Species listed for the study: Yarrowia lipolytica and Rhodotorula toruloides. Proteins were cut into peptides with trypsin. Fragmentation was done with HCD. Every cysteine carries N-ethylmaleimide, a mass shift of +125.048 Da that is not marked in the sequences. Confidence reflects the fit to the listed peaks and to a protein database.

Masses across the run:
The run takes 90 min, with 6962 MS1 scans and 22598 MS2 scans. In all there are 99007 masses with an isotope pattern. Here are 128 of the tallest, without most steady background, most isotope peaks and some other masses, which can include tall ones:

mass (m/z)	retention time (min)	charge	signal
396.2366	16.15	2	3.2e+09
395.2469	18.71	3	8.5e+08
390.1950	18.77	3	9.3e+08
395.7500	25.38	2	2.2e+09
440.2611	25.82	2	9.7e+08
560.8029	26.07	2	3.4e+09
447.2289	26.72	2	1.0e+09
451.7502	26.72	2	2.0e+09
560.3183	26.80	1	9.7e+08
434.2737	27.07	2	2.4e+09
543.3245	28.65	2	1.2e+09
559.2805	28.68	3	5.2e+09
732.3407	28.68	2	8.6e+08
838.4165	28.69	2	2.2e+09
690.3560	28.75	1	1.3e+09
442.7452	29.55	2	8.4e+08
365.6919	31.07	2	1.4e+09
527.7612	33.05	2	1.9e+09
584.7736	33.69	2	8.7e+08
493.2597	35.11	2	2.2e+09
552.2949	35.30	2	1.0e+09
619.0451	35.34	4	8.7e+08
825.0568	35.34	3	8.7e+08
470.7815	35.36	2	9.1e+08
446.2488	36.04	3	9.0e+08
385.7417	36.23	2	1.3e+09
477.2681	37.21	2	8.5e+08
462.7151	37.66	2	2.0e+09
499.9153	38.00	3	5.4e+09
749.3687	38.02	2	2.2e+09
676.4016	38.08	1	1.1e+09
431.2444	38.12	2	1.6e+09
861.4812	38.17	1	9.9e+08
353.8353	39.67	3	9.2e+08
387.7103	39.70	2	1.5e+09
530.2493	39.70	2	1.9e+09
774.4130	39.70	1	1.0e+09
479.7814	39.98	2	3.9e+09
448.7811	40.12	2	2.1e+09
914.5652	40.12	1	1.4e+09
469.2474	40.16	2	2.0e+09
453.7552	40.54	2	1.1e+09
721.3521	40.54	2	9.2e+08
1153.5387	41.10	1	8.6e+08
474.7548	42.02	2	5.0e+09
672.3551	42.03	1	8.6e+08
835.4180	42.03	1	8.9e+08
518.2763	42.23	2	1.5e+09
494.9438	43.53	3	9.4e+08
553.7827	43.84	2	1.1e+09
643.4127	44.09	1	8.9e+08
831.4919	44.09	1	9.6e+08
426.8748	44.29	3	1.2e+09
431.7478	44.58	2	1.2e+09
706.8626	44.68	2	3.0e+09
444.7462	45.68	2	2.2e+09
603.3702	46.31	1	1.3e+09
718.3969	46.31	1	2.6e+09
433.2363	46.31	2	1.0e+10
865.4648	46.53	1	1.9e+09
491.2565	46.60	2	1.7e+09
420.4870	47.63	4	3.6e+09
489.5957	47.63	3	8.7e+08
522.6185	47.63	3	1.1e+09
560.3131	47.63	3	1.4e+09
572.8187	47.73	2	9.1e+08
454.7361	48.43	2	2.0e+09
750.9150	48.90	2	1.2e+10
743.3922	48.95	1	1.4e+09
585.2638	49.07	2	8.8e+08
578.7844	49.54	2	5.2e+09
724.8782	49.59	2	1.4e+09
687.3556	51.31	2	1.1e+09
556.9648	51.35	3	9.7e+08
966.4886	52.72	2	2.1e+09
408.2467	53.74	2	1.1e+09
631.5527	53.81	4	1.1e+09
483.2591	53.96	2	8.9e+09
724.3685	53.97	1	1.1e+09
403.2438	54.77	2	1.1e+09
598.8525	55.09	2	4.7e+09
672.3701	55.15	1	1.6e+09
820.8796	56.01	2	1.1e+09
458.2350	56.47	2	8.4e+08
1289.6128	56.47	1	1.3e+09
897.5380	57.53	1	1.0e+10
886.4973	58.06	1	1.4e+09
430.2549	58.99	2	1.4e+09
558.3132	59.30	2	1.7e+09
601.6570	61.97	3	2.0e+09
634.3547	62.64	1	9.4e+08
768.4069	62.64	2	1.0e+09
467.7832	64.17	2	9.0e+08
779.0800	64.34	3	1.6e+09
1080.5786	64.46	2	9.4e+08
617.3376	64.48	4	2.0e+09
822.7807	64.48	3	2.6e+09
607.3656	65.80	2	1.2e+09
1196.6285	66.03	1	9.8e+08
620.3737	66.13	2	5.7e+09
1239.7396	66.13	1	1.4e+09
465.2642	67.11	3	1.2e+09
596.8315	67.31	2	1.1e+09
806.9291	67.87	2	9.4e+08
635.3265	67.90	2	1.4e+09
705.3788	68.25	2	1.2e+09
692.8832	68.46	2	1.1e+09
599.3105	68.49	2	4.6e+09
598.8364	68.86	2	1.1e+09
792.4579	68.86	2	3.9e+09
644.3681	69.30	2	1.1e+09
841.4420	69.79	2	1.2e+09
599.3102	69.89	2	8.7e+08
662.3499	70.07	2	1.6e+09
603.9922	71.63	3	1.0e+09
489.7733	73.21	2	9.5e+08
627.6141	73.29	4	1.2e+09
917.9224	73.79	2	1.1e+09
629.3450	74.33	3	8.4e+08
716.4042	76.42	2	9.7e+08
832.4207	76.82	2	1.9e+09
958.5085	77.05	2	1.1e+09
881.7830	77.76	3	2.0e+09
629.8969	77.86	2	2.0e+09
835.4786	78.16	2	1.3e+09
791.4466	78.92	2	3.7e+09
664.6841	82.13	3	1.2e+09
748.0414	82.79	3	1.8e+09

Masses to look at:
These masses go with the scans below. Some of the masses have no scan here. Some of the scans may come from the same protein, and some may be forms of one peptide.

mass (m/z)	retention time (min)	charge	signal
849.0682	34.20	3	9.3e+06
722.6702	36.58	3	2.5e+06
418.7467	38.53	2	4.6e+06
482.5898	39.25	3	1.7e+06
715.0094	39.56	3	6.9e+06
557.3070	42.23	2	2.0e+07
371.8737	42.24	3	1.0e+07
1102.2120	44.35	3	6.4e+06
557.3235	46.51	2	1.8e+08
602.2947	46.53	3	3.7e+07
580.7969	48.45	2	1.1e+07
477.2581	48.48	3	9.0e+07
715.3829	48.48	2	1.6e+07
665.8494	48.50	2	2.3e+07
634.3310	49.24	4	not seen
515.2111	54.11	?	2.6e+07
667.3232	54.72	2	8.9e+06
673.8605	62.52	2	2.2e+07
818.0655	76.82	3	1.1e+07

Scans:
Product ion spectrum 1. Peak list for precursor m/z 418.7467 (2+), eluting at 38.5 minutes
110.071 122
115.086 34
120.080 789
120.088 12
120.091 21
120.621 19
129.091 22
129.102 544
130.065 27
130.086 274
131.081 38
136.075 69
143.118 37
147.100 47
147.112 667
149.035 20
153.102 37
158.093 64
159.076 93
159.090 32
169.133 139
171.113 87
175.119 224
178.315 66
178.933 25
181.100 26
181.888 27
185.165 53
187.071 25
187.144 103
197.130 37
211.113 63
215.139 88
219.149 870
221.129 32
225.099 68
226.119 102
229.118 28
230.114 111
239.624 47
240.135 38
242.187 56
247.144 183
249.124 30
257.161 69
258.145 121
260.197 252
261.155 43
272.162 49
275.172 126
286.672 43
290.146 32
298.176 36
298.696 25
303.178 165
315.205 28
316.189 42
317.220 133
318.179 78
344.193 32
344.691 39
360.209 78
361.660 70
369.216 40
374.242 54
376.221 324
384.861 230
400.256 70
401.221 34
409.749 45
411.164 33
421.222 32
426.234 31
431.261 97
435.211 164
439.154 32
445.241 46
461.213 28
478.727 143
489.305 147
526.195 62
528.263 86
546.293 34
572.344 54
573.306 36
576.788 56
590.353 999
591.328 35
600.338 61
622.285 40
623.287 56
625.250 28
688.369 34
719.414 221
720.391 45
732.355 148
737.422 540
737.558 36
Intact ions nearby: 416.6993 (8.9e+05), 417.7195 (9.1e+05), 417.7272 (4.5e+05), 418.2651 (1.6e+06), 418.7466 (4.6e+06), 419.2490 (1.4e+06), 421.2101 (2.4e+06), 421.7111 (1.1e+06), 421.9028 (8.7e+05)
Best match: VFTLTQK - 95%
Protein: RHTO0S12e02982g1_1 (RHTO0S_12e02982g, A0A061BH55)
Fragment matches: 120.08: Imm-F, 129.10: y1-H2O, 130.09: y1-NH3, 147.11: y1, 187.14: internal-TL-CO, 197.13: internal-TL-H2O, 215.14: internal-TL, 219.15: a2, 221.13: internal-FT-CO, 230.11: internal-TQ, 247.14: b2, 249.12: internal-FT, 257.16: y2-H2O, 258.15: y2-NH3, 275.17: y2, 286.67: y5-H2O²⁺, 298.18: internal-TLT-H2O, 316.19: internal-TLT, 360.21: y6-H2O²⁺, 369.22: y6²⁺, 376.22: y3, 409.75: precursor-H2O²⁺, 489.31: y4, 572.34: y5-H2O, 590.35: y5, 719.41: y6-H2O, 720.39: y6-NH3, 737.42: y6

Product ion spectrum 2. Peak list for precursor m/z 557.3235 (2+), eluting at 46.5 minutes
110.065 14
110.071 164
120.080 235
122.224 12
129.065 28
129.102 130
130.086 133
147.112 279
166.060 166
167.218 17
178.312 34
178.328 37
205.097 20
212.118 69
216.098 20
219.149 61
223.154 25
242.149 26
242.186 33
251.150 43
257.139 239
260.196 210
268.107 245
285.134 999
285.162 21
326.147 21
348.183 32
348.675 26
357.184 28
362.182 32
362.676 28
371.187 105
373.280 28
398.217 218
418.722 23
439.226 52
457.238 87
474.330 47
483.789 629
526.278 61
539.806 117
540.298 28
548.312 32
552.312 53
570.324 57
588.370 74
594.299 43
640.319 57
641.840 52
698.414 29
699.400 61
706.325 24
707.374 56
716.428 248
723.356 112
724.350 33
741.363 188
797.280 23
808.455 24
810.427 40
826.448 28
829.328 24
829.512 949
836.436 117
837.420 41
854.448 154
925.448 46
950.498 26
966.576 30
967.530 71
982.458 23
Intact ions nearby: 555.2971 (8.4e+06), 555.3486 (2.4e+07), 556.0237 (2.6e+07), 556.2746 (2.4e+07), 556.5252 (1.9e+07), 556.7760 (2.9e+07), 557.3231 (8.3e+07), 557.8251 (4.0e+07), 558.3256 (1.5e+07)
Best match: FHLQNTIIK - 99%
Protein: BY PROTMAP: gi|647396724|emb|CDR39189.1| RHTO0S04e02630g1_1 [Rhodosporidium toruloides] (FGENESH: predicted gene_9.251, A0A0K3CH50)
Fragment matches: 110.07: Imm-H, 120.08: Imm-F, 129.10: y1-H2O, 130.09: y1-NH3, 147.11: y1, 216.10: internal-NT, 223.15: internal-HL-CO, 242.15: internal-LQ, 242.19: y2-H2O, 251.15: internal-HL, 257.14: a2, 260.20: y2, 285.13: b2, 362.18: b6-H2O²⁺, 362.68: b6-NH3²⁺, 371.19: b6²⁺, 373.28: y3, 398.22: b3, 418.72: b7-H2O²⁺, 457.24: internal-LQNT, 474.33: y4, 483.79: y8²⁺, 526.28: b4, 588.37: y5, 640.32: b5, 698.41: y6-H2O, 699.40: y6-NH3, 716.43: y6, 723.36: b6-H2O, 741.36: b6, 829.51: y7, 836.44: b7-H2O, 837.42: b7-NH3, 854.45: b7, 950.50: b8-NH3, 966.58: y8, 967.53: b8

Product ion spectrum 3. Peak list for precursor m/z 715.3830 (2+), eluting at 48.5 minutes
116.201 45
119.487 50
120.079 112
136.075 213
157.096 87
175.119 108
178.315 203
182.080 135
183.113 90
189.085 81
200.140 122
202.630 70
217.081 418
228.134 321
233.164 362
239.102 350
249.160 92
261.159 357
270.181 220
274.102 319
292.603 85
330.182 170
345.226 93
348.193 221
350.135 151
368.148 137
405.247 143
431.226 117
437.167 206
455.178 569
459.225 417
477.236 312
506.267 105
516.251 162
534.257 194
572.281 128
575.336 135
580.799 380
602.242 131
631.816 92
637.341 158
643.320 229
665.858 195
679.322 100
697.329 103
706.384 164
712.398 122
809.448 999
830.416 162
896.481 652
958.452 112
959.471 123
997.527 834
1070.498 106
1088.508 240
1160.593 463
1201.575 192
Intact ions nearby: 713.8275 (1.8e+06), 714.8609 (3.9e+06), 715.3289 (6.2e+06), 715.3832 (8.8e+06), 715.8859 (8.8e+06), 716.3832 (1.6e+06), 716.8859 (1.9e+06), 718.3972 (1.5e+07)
Best match: VGLYTSPHMVAVR - 99%
Protein: Folylpolyglutamate synthase (AAT19DRAFT_14803, A0A2T0A8V6)
Fragment matches: 136.08: Imm-Y, 157.10: b2, 175.12: y1, 270.18: b3, 345.23: y3, 572.28: y10-NH3²⁺, 575.34: y5, 580.80: y10²⁺, 637.34: y11²⁺, 665.86: y12²⁺, 706.38: precursor-H2O²⁺, 712.40: y6, 809.45: y7, 896.48: y8, 997.53: y9, 1160.59: y10

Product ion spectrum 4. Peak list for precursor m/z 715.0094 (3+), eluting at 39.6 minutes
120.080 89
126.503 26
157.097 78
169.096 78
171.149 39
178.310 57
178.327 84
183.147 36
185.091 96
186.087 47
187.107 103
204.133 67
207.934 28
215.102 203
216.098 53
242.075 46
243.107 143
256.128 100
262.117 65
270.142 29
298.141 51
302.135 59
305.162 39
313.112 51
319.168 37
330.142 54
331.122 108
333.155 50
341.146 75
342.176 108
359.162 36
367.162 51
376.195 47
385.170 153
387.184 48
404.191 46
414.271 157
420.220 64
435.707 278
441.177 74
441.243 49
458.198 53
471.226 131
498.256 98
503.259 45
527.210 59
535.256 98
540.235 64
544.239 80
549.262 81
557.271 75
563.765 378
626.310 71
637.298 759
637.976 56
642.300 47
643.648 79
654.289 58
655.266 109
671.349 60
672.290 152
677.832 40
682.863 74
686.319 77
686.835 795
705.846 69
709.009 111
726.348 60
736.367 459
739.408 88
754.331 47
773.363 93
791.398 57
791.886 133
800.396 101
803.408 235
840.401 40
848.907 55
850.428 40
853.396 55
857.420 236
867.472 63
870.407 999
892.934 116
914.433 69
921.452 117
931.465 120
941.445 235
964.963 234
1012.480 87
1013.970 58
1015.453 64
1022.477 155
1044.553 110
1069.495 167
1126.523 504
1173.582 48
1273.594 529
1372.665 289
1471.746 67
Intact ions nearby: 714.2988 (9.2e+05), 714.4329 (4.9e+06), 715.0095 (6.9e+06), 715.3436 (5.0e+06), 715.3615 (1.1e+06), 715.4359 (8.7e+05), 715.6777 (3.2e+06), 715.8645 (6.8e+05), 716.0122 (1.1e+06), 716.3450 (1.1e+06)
Best match: VDSGANQVVFGGAAPSHETGSR - 99%
Protein: Extracellular metalloproteinase (FGENESH: predicted gene_2.342, A0A0K3C9K7)
Fragment matches: 120.08: Imm-F, 157.10: internal-PS-CO, 169.10: internal-AP, 185.09: internal-PS, 186.09: internal-AN, 187.11: a2, 215.10: b2, 216.10: internal-SGA, 243.11: internal-NQ, 256.13: internal-APS, 262.12: internal-FGG, 302.14: b3, 319.17: y3, 330.14: internal-SGAN, 331.12: internal-DSGA, 333.16: internal-FGGA, 341.15: b4-H2O, 342.18: internal-NQV, 387.18: y7²⁺, 420.22: y4, 435.71: y8²⁺, 441.24: internal-NQVV, 471.23: y9²⁺, 527.21: b6-NH3, 535.26: y11²⁺, 544.24: b6, 549.26: y5, 563.77: y12²⁺, 637.30: y13²⁺, 643.65: y20³⁺, 654.29: b7-H2O, 655.27: b7-NH3, 672.29: b7, 677.83: y14-H2O²⁺, 686.32: y6, 686.84: y14²⁺, 709.01: precursor-H2O³⁺, 736.37: y15²⁺, 754.33: b8-NH3, 773.36: y7, 791.40: y16-H2O²⁺, 791.89: y16-NH3²⁺, 800.40: y16²⁺, 848.91: y17-NH3²⁺, 853.40: b9-NH3, 857.42: y17²⁺, 870.41: y8, 892.93: y18²⁺, 921.45: y19²⁺, 941.45: y9, 964.96: y20²⁺, 1012.48: y10, 1013.97: y21-NH3²⁺, 1022.48: y21²⁺, 1069.50: y11, 1126.52: y12, 1372.67: y14

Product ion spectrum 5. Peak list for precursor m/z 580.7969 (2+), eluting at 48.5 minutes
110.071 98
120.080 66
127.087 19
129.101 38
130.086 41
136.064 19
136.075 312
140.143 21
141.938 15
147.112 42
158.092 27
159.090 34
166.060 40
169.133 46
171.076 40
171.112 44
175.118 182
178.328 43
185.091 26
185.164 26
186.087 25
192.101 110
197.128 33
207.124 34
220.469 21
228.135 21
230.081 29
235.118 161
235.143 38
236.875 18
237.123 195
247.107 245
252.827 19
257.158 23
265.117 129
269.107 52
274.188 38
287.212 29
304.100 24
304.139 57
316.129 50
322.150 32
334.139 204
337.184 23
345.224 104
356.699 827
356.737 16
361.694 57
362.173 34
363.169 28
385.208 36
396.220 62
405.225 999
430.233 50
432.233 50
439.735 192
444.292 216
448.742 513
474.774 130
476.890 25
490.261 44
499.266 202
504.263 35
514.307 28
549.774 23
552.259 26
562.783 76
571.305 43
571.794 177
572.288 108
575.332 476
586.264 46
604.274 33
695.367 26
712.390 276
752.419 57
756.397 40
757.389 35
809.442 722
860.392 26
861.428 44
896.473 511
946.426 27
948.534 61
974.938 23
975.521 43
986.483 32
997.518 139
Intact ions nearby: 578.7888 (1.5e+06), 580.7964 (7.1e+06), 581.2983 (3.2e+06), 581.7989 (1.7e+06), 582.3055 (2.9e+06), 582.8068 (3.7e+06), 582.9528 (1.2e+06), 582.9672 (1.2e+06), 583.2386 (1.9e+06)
Compared with scan 3, the neutral mass is about 269.17 Da lighter. The two peak together, so the shorter may have broken off the longer in the ion source. Recurring here: scan 3's y1, y3, y5, y6, y7, y8 and y9.
Best match: YTSPHMVAVR - 99%
Protein: Folylpolyglutamate synthase (AAT19DRAFT_14803, A0A2T0A8V6)
Fragment matches: 110.07: Imm-H, 136.08: Imm-Y, 158.09: y1-NH3, 171.11: internal-VA, 175.12: y1, 185.09: internal-SP, 207.12: internal-PH-CO, 235.12: internal-PH, 237.12: a2, 247.11: b2-H2O, 257.16: y2-NH3, 265.12: b2, 269.11: internal-HM, 274.19: y2, 304.14: internal-SPH-H2O, 322.15: internal-SPH, 334.14: b3-H2O, 345.22: y3, 356.70: y6²⁺, 405.23: y7²⁺, 439.74: y8-H2O²⁺, 444.29: y4, 448.74: y8²⁺, 490.26: y9-H2O²⁺, 499.27: y9²⁺, 571.79: precursor-H2O²⁺, 572.29: precursor-NH3²⁺, 575.33: y5, 586.26: b5, 695.37: y6-NH3, 712.39: y6, 809.44: y7, 896.47: y8, 986.48: b9, 997.52: y9

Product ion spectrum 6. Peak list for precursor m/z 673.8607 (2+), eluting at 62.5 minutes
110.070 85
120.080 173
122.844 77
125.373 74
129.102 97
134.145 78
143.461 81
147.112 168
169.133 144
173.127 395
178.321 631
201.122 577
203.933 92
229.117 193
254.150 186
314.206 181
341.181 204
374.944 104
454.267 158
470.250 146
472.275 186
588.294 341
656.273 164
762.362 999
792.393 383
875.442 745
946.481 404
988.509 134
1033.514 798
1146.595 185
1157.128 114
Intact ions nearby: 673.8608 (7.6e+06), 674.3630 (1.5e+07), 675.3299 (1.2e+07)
Best match: SLLSALSPSSAGEK - 90%
Protein: Folylpolyglutamate synthase (AAT19DRAFT_14803, A0A2T0A8V6)
Fragment matches: 129.10: y1-H2O, 147.11: y1, 173.13: a2, 201.12: b2, 314.21: b3, 454.27: b5-H2O, 472.28: b5, 762.36: y8, 875.44: y9, 946.48: y10, 1033.51: y11, 1146.60: y12

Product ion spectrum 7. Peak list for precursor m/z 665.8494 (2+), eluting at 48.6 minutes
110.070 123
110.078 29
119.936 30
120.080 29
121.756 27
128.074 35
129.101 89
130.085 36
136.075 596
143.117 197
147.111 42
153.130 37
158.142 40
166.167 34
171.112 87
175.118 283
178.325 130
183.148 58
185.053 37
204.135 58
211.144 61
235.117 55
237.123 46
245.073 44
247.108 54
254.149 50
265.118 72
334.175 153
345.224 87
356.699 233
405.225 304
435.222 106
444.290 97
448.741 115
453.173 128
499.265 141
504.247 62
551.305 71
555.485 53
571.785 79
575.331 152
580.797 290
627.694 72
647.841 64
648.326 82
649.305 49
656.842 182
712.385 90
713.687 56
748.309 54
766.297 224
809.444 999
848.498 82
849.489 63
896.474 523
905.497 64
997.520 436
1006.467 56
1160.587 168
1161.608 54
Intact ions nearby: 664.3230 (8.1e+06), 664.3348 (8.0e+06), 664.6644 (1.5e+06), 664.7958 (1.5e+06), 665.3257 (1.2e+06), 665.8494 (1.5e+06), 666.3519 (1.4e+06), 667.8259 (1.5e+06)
Against scan 3, this peptide measures about 99.07 Da lighter. The two peak together, so the shorter may have broken off the longer in the ion source. The peaks in common include scan 3's y3, y5, y6, y7, y8, y9, y10 and y10²⁺. Moved by the same mass: scan 3's b3 to 171.11 (b2 here).
Best match: GLYTSPHMVAVR - 99%
Protein: Folylpolyglutamate synthase (AAT19DRAFT_14803, A0A2T0A8V6)
Fragment matches: 110.07: Imm-H, 136.08: Imm-Y, 143.12: a2, 171.11: b2, 175.12: y1, 235.12: internal-PH, 237.12: internal-YT-CO, 247.11: internal-YT-H2O, 265.12: internal-YT, 334.18: b3, 345.22: y3, 356.70: y6²⁺, 405.23: y7²⁺, 435.22: b4, 444.29: y4, 448.74: y8²⁺, 499.27: y9²⁺, 504.25: b5-H2O, 571.79: y10-H2O²⁺, 575.33: y5, 580.80: y10²⁺, 656.84: precursor-H2O²⁺, 712.39: y6, 809.44: y7, 896.47: y8, 997.52: y9, 1160.59: y10

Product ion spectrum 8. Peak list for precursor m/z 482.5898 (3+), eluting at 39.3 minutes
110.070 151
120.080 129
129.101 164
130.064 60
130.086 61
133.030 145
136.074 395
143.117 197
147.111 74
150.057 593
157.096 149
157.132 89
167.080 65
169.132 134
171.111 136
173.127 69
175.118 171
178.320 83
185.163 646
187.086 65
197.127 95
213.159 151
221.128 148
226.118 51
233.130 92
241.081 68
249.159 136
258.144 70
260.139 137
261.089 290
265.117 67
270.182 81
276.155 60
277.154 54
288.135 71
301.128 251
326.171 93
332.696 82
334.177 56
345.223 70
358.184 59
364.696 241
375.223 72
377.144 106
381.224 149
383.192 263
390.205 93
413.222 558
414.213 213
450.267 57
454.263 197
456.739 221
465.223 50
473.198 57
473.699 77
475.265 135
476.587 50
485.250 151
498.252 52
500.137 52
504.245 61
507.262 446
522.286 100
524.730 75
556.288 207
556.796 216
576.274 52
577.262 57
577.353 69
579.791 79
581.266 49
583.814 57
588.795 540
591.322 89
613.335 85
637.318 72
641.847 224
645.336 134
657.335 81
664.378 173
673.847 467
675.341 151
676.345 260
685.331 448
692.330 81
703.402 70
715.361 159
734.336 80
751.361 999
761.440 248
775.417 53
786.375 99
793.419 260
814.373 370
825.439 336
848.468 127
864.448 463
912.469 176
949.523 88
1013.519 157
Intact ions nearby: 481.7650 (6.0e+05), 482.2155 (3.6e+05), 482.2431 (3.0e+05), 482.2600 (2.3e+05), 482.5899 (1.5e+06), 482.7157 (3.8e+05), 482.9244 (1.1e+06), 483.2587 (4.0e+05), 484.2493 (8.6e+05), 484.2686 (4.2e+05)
Compared with scan 3, the neutral mass is about 16.00 Da heavier. Recurring here: that scan's b2, b3, y1 and y3. Shifted by that mass, divided by the ion's charge: that scan's y5 to 591.32, y7 to 825.44, y8 to 912.47, y9 to 1013.52, y10²⁺ to 588.80.
Best match: VGLYTSPHM(ox)VAVR - 99%
Protein: Folylpolyglutamate synthase (AAT19DRAFT_14803, A0A2T0A8V6)
Fragment matches: 110.07: Imm-H, 129.10: a2, 136.07: Imm-Y, 157.10: b2, 175.12: y1, 270.18: b3, 332.70: y6-CH4SO²⁺, 334.18: internal-GLY, 345.22: y3, 364.70: y6²⁺, 381.22: y7-CH4SO²⁺, 413.22: y7²⁺, 456.74: y8²⁺, 475.27: y9-CH4SO²⁺, 476.59: precursor-H2O³⁺, 498.25: y9-H2O²⁺, 507.26: y9²⁺, 556.80: y10-CH4SO²⁺, 579.79: y10-H2O²⁺, 588.80: y10²⁺, 591.32: y5, 613.34: y11-CH4SO²⁺, 641.85: y12-CH4SO²⁺, 645.34: y11²⁺, 673.85: y12²⁺, 761.44: y7-CH4SO, 825.44: y7, 848.47: y8-CH4SO, 912.47: y8, 949.52: y9-CH4SO, 1013.52: y9

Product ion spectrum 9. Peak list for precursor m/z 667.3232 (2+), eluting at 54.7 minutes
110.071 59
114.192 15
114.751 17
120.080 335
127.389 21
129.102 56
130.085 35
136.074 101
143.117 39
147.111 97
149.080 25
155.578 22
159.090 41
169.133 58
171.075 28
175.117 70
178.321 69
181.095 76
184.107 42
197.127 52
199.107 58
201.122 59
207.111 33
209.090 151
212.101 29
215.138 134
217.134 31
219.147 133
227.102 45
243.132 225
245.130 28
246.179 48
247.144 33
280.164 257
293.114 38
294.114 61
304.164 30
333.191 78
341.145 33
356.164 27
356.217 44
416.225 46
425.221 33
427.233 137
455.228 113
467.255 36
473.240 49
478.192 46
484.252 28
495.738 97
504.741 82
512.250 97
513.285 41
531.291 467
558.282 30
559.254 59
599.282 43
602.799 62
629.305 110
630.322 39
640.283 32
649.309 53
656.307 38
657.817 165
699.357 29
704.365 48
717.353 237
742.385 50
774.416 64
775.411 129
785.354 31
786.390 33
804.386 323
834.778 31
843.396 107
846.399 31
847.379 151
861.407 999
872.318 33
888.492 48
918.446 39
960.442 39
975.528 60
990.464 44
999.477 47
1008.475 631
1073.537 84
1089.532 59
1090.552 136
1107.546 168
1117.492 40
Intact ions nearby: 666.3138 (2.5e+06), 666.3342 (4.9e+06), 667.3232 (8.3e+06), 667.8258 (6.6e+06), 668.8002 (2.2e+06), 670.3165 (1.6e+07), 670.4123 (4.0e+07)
Best match: EPVFGSGEPTWK - 99%
Protein: Uncharacterized protein (FGENESH: predicted gene_2.683, A0A0K3C9V5)
Fragment matches: 120.08: Imm-F, 129.10: y1-H2O, 130.09: y1-NH3, 147.11: y1, 159.09: Imm-W, 169.13: internal-PV-CO, 197.13: internal-PV, 199.11: a2, 209.09: b2-H2O, 219.15: internal-VF-CO, 227.10: b2, 247.14: internal-VF, 304.16: internal-VFG, 333.19: y2, 416.23: y3-H2O, 455.23: b4-H2O, 473.24: b4, 495.74: y9-H2O²⁺, 504.74: y9²⁺, 512.25: b5-H2O, 513.29: y4-H2O, 531.29: y4, 599.28: b6-H2O, 602.80: y11²⁺, 656.31: b7-H2O, 717.35: y6, 804.39: y7, 843.40: y8-H2O, 861.41: y8, 990.46: y9-H2O, 1008.48: y9, 1089.53: y10-H2O, 1107.55: y10

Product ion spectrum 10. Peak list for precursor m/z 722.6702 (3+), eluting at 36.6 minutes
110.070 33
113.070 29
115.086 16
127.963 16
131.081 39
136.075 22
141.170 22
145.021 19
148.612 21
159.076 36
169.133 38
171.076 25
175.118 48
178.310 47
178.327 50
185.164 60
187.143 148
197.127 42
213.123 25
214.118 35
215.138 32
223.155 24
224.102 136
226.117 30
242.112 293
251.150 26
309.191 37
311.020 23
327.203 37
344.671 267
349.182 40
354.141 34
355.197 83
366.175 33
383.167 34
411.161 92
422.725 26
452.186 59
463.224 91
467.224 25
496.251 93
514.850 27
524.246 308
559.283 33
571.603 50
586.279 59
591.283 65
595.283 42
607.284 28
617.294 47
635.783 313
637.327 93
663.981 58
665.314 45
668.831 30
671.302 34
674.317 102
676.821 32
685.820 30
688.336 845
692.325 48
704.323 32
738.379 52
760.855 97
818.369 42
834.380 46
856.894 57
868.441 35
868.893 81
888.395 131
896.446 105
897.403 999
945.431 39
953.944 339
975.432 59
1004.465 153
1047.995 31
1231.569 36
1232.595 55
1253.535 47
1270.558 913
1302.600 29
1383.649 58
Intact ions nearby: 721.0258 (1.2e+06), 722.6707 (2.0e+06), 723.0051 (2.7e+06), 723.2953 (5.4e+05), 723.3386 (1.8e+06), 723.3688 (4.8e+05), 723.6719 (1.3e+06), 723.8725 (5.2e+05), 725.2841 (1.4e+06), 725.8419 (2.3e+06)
Best match: ASTIGTDHIPSHNM(ox)PQNSSR - 95%
Protein: BY PROTMAP: gi|647396724|emb|CDR39189.1| RHTO0S04e02630g1_1 [Rhodosporidium toruloides] (FGENESH: predicted gene_9.251, A0A0K3CH50)
Fragment matches: 110.07: Imm-H, 131.08: a2, 159.08: b2, 175.12: y1, 187.14: internal-TI-CO, 197.13: internal-TI-H2O, 215.14: internal-TI, 223.16: internal-HI-CO, 226.12: internal-PQ, 242.11: b3-H2O, 251.15: internal-HI, 344.67: y6²⁺, 349.18: y3, 354.14: internal-TDH, 355.20: b4-H2O, 366.18: internal-DHI, 411.16: internal-GTDH, 463.22: y4, 467.22: internal-TDHI, 591.28: y5, 635.78: y11²⁺, 688.34: y6, 692.33: y12²⁺, 760.86: y13²⁺, 818.37: y14²⁺, 868.89: y15²⁺, 888.40: y16-H2O²⁺, 896.45: b9, 897.40: y16²⁺, 945.43: y17-NH3²⁺, 953.94: y17²⁺, 1004.47: y18²⁺, 1253.54: y11-NH3, 1270.56: y11, 1383.65: y12

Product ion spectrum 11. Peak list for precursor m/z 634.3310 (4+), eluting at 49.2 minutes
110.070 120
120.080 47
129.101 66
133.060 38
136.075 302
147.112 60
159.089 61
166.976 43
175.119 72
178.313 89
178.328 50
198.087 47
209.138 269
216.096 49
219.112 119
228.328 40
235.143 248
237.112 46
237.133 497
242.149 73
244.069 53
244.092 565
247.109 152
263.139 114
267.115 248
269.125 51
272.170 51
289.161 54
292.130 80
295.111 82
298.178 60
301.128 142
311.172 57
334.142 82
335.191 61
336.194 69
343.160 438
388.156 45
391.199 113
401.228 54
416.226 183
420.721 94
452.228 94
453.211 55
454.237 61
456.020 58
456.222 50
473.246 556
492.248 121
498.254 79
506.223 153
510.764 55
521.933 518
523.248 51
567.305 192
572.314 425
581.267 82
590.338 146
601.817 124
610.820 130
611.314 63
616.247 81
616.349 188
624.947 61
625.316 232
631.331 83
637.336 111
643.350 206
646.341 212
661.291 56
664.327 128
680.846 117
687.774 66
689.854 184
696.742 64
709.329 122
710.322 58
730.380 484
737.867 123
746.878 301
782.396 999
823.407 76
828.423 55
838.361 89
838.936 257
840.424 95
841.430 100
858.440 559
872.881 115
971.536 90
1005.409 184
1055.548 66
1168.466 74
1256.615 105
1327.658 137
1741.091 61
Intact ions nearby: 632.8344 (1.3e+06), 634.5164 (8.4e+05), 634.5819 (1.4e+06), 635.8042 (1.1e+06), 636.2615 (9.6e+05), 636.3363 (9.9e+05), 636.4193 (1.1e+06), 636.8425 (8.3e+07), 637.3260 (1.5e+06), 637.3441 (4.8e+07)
Best match: HVPSRPSTSALSASNALQSAVGGPSR - 99%
Protein: DNA repair protein RAD14 (FGENESH: predicted gene_8.248, A0A0K3CIR0)
Fragment matches: 110.07: Imm-H, 175.12: y1, 198.09: internal-QS-H2O, 209.14: a2, 216.10: internal-QS, 237.13: b2, 242.15: internal-LQ, 289.16: b5²⁺, 311.17: internal-VGGP, 416.23: y4, 420.72: y9-H2O²⁺, 456.22: y5-NH3, 473.25: y5, 498.25: b15³⁺, 510.76: b10²⁺, 521.93: b16³⁺, 567.31: b11²⁺, 572.31: y6, 601.82: b12-H2O²⁺, 610.82: b12²⁺, 637.34: b13-H2O²⁺, 643.35: y7, 646.34: b13²⁺, 680.85: b14-H2O²⁺, 689.85: b14²⁺, 730.38: y8, 737.87: b15-H2O²⁺, 746.88: b15²⁺, 782.40: b16²⁺, 828.42: y18-NH3²⁺, 838.94: b17²⁺, 840.42: y9-H2O, 841.43: y9-H2O iso1, 858.44: y9

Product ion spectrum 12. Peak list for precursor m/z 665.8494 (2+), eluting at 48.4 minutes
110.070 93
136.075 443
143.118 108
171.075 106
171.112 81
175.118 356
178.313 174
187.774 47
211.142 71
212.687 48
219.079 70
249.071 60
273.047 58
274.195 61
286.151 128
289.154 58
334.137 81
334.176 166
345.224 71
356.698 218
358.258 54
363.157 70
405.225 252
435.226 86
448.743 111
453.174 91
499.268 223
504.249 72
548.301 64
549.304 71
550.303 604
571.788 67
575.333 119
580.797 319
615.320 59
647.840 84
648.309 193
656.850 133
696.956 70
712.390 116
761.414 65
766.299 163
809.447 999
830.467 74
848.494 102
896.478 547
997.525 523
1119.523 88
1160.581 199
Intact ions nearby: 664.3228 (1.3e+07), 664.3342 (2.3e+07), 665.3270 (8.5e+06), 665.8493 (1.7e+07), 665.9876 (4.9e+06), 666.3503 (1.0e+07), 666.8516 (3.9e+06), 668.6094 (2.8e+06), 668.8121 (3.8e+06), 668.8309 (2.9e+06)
The same precursor as scan 7 and at about the same time. The peaks in common include that scan's y7, y7²⁺, y8, y8²⁺, y9, y9²⁺, y10 and y10²⁺.
Best match: GLYTSPHMVAVR - 99%
Protein: Folylpolyglutamate synthase (AAT19DRAFT_14803, A0A2T0A8V6)
Fragment matches: 110.07: Imm-H, 136.08: Imm-Y, 143.12: a2, 171.11: b2, 175.12: y1, 334.18: b3, 345.22: y3, 356.70: y6²⁺, 405.23: y7²⁺, 435.23: b4, 448.74: y8²⁺, 499.27: y9²⁺, 504.25: b5-H2O, 571.79: y10-H2O²⁺, 575.33: y5, 580.80: y10²⁺, 656.85: precursor-H2O²⁺, 712.39: y6, 809.45: y7, 896.48: y8, 997.53: y9, 1160.58: y10

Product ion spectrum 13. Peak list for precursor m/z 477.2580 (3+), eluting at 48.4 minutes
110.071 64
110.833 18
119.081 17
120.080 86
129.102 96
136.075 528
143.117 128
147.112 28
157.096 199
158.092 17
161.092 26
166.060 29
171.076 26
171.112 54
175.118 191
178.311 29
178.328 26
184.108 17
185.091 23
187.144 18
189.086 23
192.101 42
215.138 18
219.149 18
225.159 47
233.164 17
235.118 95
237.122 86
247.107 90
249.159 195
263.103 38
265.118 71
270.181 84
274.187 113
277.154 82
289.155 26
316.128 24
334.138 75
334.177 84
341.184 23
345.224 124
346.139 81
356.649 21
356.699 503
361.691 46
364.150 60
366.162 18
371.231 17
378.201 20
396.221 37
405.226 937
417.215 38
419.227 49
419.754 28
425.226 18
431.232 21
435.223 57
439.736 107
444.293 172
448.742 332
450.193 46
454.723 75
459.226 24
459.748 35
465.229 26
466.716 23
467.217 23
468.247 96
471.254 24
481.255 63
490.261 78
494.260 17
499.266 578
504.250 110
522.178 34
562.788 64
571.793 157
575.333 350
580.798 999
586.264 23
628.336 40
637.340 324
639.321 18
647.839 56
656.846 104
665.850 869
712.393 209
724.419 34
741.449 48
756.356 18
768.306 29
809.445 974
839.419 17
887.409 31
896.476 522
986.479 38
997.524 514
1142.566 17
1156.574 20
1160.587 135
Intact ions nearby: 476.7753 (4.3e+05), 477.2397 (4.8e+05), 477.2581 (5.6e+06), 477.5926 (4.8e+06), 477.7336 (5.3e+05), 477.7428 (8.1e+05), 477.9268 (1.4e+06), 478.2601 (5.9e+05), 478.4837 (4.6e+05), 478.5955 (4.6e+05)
The same neutral mass as scan 3, in a different charge state and at about the same time. Recurring here: scan 3's y6, y7, y8, y9, y10, y10²⁺, y11²⁺ and y12²⁺.
Best match: VGLYTSPHMVAVR - 99%
Protein: Folylpolyglutamate synthase (AAT19DRAFT_14803, A0A2T0A8V6)
Fragment matches: 110.07: Imm-H, 129.10: a2, 136.08: Imm-Y, 143.12: internal-GL-CO, 157.10: b2, 158.09: y1-NH3, 161.09: internal-TS-CO, 171.08: internal-TS-H2O, 171.11: internal-GL, 175.12: y1, 185.09: internal-SP, 189.09: internal-TS, 235.12: internal-PH, 237.12: internal-YT-CO, 247.11: internal-YT-H2O, 249.16: internal-LY-CO, 265.12: internal-YT, 270.18: b3, 274.19: y2, 277.15: internal-LY, 334.18: internal-GLY, 345.22: y3, 356.70: y6²⁺, 366.16: internal-PHM, 378.20: internal-LYT, 405.23: y7²⁺, 425.23: y11³⁺, 435.22: internal-GLYT, 439.74: y8-H2O²⁺, 444.29: y4, 448.74: y8²⁺, 465.23: internal-PHMV, 471.25: precursor-H2O³⁺, 490.26: y9-H2O²⁺, 499.27: y9²⁺, 571.79: y10-H2O²⁺, 575.33: y5, 580.80: y10²⁺, 637.34: y11²⁺, 656.85: y12-H2O²⁺, 665.85: y12²⁺, 712.39: y6, 809.45: y7, 896.48: y8, 986.48: b9, 997.52: y9, 1156.57: b11, 1160.59: y10

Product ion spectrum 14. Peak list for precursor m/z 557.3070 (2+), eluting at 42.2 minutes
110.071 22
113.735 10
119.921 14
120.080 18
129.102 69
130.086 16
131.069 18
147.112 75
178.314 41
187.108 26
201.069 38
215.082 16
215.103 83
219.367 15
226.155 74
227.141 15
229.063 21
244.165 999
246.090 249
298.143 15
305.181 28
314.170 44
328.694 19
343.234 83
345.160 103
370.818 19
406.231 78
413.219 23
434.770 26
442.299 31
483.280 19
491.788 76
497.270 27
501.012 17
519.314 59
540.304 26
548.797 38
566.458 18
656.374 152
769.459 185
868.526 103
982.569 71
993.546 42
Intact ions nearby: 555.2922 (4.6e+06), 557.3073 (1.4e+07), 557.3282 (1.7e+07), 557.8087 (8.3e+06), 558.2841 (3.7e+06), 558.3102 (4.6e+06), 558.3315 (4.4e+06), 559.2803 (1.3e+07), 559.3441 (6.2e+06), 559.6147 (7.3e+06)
Best match: MNVLHITGTK - 99%
Protein: Folylpolyglutamate synthase (AAT19DRAFT_14803, A0A2T0A8V6)
Fragment matches: 110.07: Imm-H, 129.10: y1-H2O, 130.09: y1-NH3, 147.11: y1, 229.06: b2-NH3, 246.09: b2, 305.18: y3, 328.69: y6²⁺, 345.16: b3, 406.23: y4, 434.77: y8²⁺, 483.28: y9-NH3²⁺, 491.79: y9²⁺, 519.31: y5, 548.80: precursor-NH3²⁺, 656.37: y6, 769.46: y7, 868.53: y8, 982.57: y9

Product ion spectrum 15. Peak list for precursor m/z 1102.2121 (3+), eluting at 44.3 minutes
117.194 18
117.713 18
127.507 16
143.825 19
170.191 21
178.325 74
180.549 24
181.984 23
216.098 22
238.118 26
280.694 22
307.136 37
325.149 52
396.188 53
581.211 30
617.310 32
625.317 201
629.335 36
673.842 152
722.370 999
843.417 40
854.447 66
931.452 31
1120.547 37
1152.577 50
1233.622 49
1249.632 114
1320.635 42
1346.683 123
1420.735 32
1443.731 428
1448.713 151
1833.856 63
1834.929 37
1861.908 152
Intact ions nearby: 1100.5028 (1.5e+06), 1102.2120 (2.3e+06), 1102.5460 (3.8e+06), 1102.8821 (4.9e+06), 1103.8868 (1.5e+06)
Best match: DAGPPRPSPSSALSQPSASAPPPPSNPQPASQAR - 90%
Protein: Proteophosphoglycan ppg4 (FGENESH: predicted gene_7.513, A0A0K3CHZ7)
Fragment matches: 216.10: a3, 396.19: internal-PPSN, 617.31: b13²⁺, 625.32: y12²⁺, 629.34: y6, 673.84: y13²⁺, 722.37: y14²⁺, 843.42: b18-H2O²⁺, 854.45: y8, 931.45: b20²⁺, 1120.55: b12, 1152.58: y11, 1233.62: b13, 1249.63: y12, 1346.68: y13, 1443.73: y14, 1448.71: b15, 1861.91: b20

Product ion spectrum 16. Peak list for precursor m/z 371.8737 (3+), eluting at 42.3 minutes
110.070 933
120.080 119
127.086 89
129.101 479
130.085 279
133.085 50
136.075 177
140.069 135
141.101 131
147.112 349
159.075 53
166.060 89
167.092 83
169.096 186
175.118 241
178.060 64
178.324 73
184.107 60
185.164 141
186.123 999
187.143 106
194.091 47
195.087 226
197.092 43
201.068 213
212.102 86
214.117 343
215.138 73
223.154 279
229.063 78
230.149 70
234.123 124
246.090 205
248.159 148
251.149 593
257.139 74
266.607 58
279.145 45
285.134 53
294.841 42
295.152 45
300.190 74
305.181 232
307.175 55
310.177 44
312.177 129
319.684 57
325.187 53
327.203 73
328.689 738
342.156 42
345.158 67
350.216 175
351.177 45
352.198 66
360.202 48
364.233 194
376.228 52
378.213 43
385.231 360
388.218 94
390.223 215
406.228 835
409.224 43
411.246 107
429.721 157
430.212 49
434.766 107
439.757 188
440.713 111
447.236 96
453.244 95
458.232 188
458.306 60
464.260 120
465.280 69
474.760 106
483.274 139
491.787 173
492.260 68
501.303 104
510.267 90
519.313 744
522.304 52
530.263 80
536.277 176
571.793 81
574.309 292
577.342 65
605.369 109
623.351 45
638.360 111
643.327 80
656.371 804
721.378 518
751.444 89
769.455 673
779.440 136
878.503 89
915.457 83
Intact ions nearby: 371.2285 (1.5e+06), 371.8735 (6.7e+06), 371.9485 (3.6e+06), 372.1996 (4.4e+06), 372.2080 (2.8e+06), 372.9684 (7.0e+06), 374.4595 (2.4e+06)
The same neutral mass as scan 14, in a different charge state and at about the same time. Shared peaks include scan 14's y3, y4, y5, y6, y6²⁺, y7, y8²⁺ and y9²⁺.
Best match: MNVLHITGTK - 99%
Protein: Folylpolyglutamate synthase (AAT19DRAFT_14803, A0A2T0A8V6)
Fragment matches: 110.07: Imm-H, 129.10: y1-H2O, 130.09: y1-NH3, 147.11: y1, 159.08: internal-TG, 186.12: internal-NV-CO, 187.14: internal-IT-CO, 214.12: internal-NV, 215.14: internal-IT, 223.15: internal-LH-CO, 229.06: b2-NH3, 230.15: y2-H2O, 246.09: b2, 248.16: y2, 251.15: internal-LH, 305.18: y3, 319.68: y6-H2O²⁺, 327.20: internal-NVL, 328.69: y6²⁺, 345.16: b3, 350.22: internal-VLH, 352.20: internal-HIT, 364.23: internal-LHI, 376.23: y7-H2O²⁺, 385.23: y7²⁺, 388.22: y4-H2O, 406.23: y4, 434.77: y8²⁺, 464.26: internal-NVLH, 465.28: internal-LHIT, 483.27: y9-NH3²⁺, 491.79: y9²⁺, 501.30: y5-H2O, 519.31: y5, 638.36: y6-H2O, 656.37: y6, 751.44: y7-H2O, 769.46: y7

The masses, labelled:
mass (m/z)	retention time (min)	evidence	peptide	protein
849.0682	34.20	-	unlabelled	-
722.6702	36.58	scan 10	ASTIGTDHIPSHNM(ox)PQNSSR	BY PROTMAP: gi|647396724|emb|CDR39189.1| RHTO0S04e02630g1_1 [Rhodosporidium toruloides] (A0A0K3CH50)
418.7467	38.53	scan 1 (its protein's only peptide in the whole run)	VFTLTQK	RHTO0S12e02982g1_1 (A0A061BH55) (rests on one peptide)
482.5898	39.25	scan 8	VGLYTSPHM(ox)VAVR	Folylpolyglutamate synthase (A0A2T0A8V6)
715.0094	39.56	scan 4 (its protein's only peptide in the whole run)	VDSGANQVVFGGAAPSHETGSR	Extracellular metalloproteinase (A0A0K3C9K7) (rests on one peptide)
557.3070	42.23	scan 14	MNVLHITGTK	Folylpolyglutamate synthase (A0A2T0A8V6)
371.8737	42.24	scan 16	MNVLHITGTK	Folylpolyglutamate synthase (A0A2T0A8V6)
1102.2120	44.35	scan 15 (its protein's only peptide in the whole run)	DAGPPRPSPSSALSQPSASAPPPPSNPQPASQAR	Proteophosphoglycan ppg4 (A0A0K3CHZ7) (rests on one peptide)
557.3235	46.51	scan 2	FHLQNTIIK	BY PROTMAP: gi|647396724|emb|CDR39189.1| RHTO0S04e02630g1_1 [Rhodosporidium toruloides] (A0A0K3CH50)
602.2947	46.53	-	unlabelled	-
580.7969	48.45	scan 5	YTSPHMVAVR	Folylpolyglutamate synthase (A0A2T0A8V6)
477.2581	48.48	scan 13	VGLYTSPHMVAVR	Folylpolyglutamate synthase (A0A2T0A8V6)
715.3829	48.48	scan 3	VGLYTSPHMVAVR	Folylpolyglutamate synthase (A0A2T0A8V6)
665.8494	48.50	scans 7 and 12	GLYTSPHMVAVR	Folylpolyglutamate synthase (A0A2T0A8V6)
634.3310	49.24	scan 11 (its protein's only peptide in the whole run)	HVPSRPSTSALSASNALQSAVGGPSR	DNA repair protein RAD14 (A0A0K3CIR0) (rests on one peptide)
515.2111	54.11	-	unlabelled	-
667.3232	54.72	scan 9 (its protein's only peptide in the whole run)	EPVFGSGEPTWK	Uncharacterized protein (A0A0K3C9V5) (rests on one peptide)
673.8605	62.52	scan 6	SLLSALSPSSAGEK	Folylpolyglutamate synthase (A0A2T0A8V6)
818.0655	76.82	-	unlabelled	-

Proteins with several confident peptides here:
- Scans 2 and 10: 2 peptides of BY PROTMAP: gi|647396724|emb|CDR39189.1| RHTO0S04e02630g1_1 [Rhodosporidium toruloides] (FGENESH: predicted gene_9.251, A0A0K3CH50). These scans cover residues 179-198 and 1029-1037 of its 1229 residues.
- Scans 3, 5, 6, 7, 8, 12, 13, 14 and 16: 5 peptides of Folylpolyglutamate synthase (AAT19DRAFT_14803, A0A2T0A8V6). These scans cover residues 76-85, 107-119 and 424-437 of its 548 residues.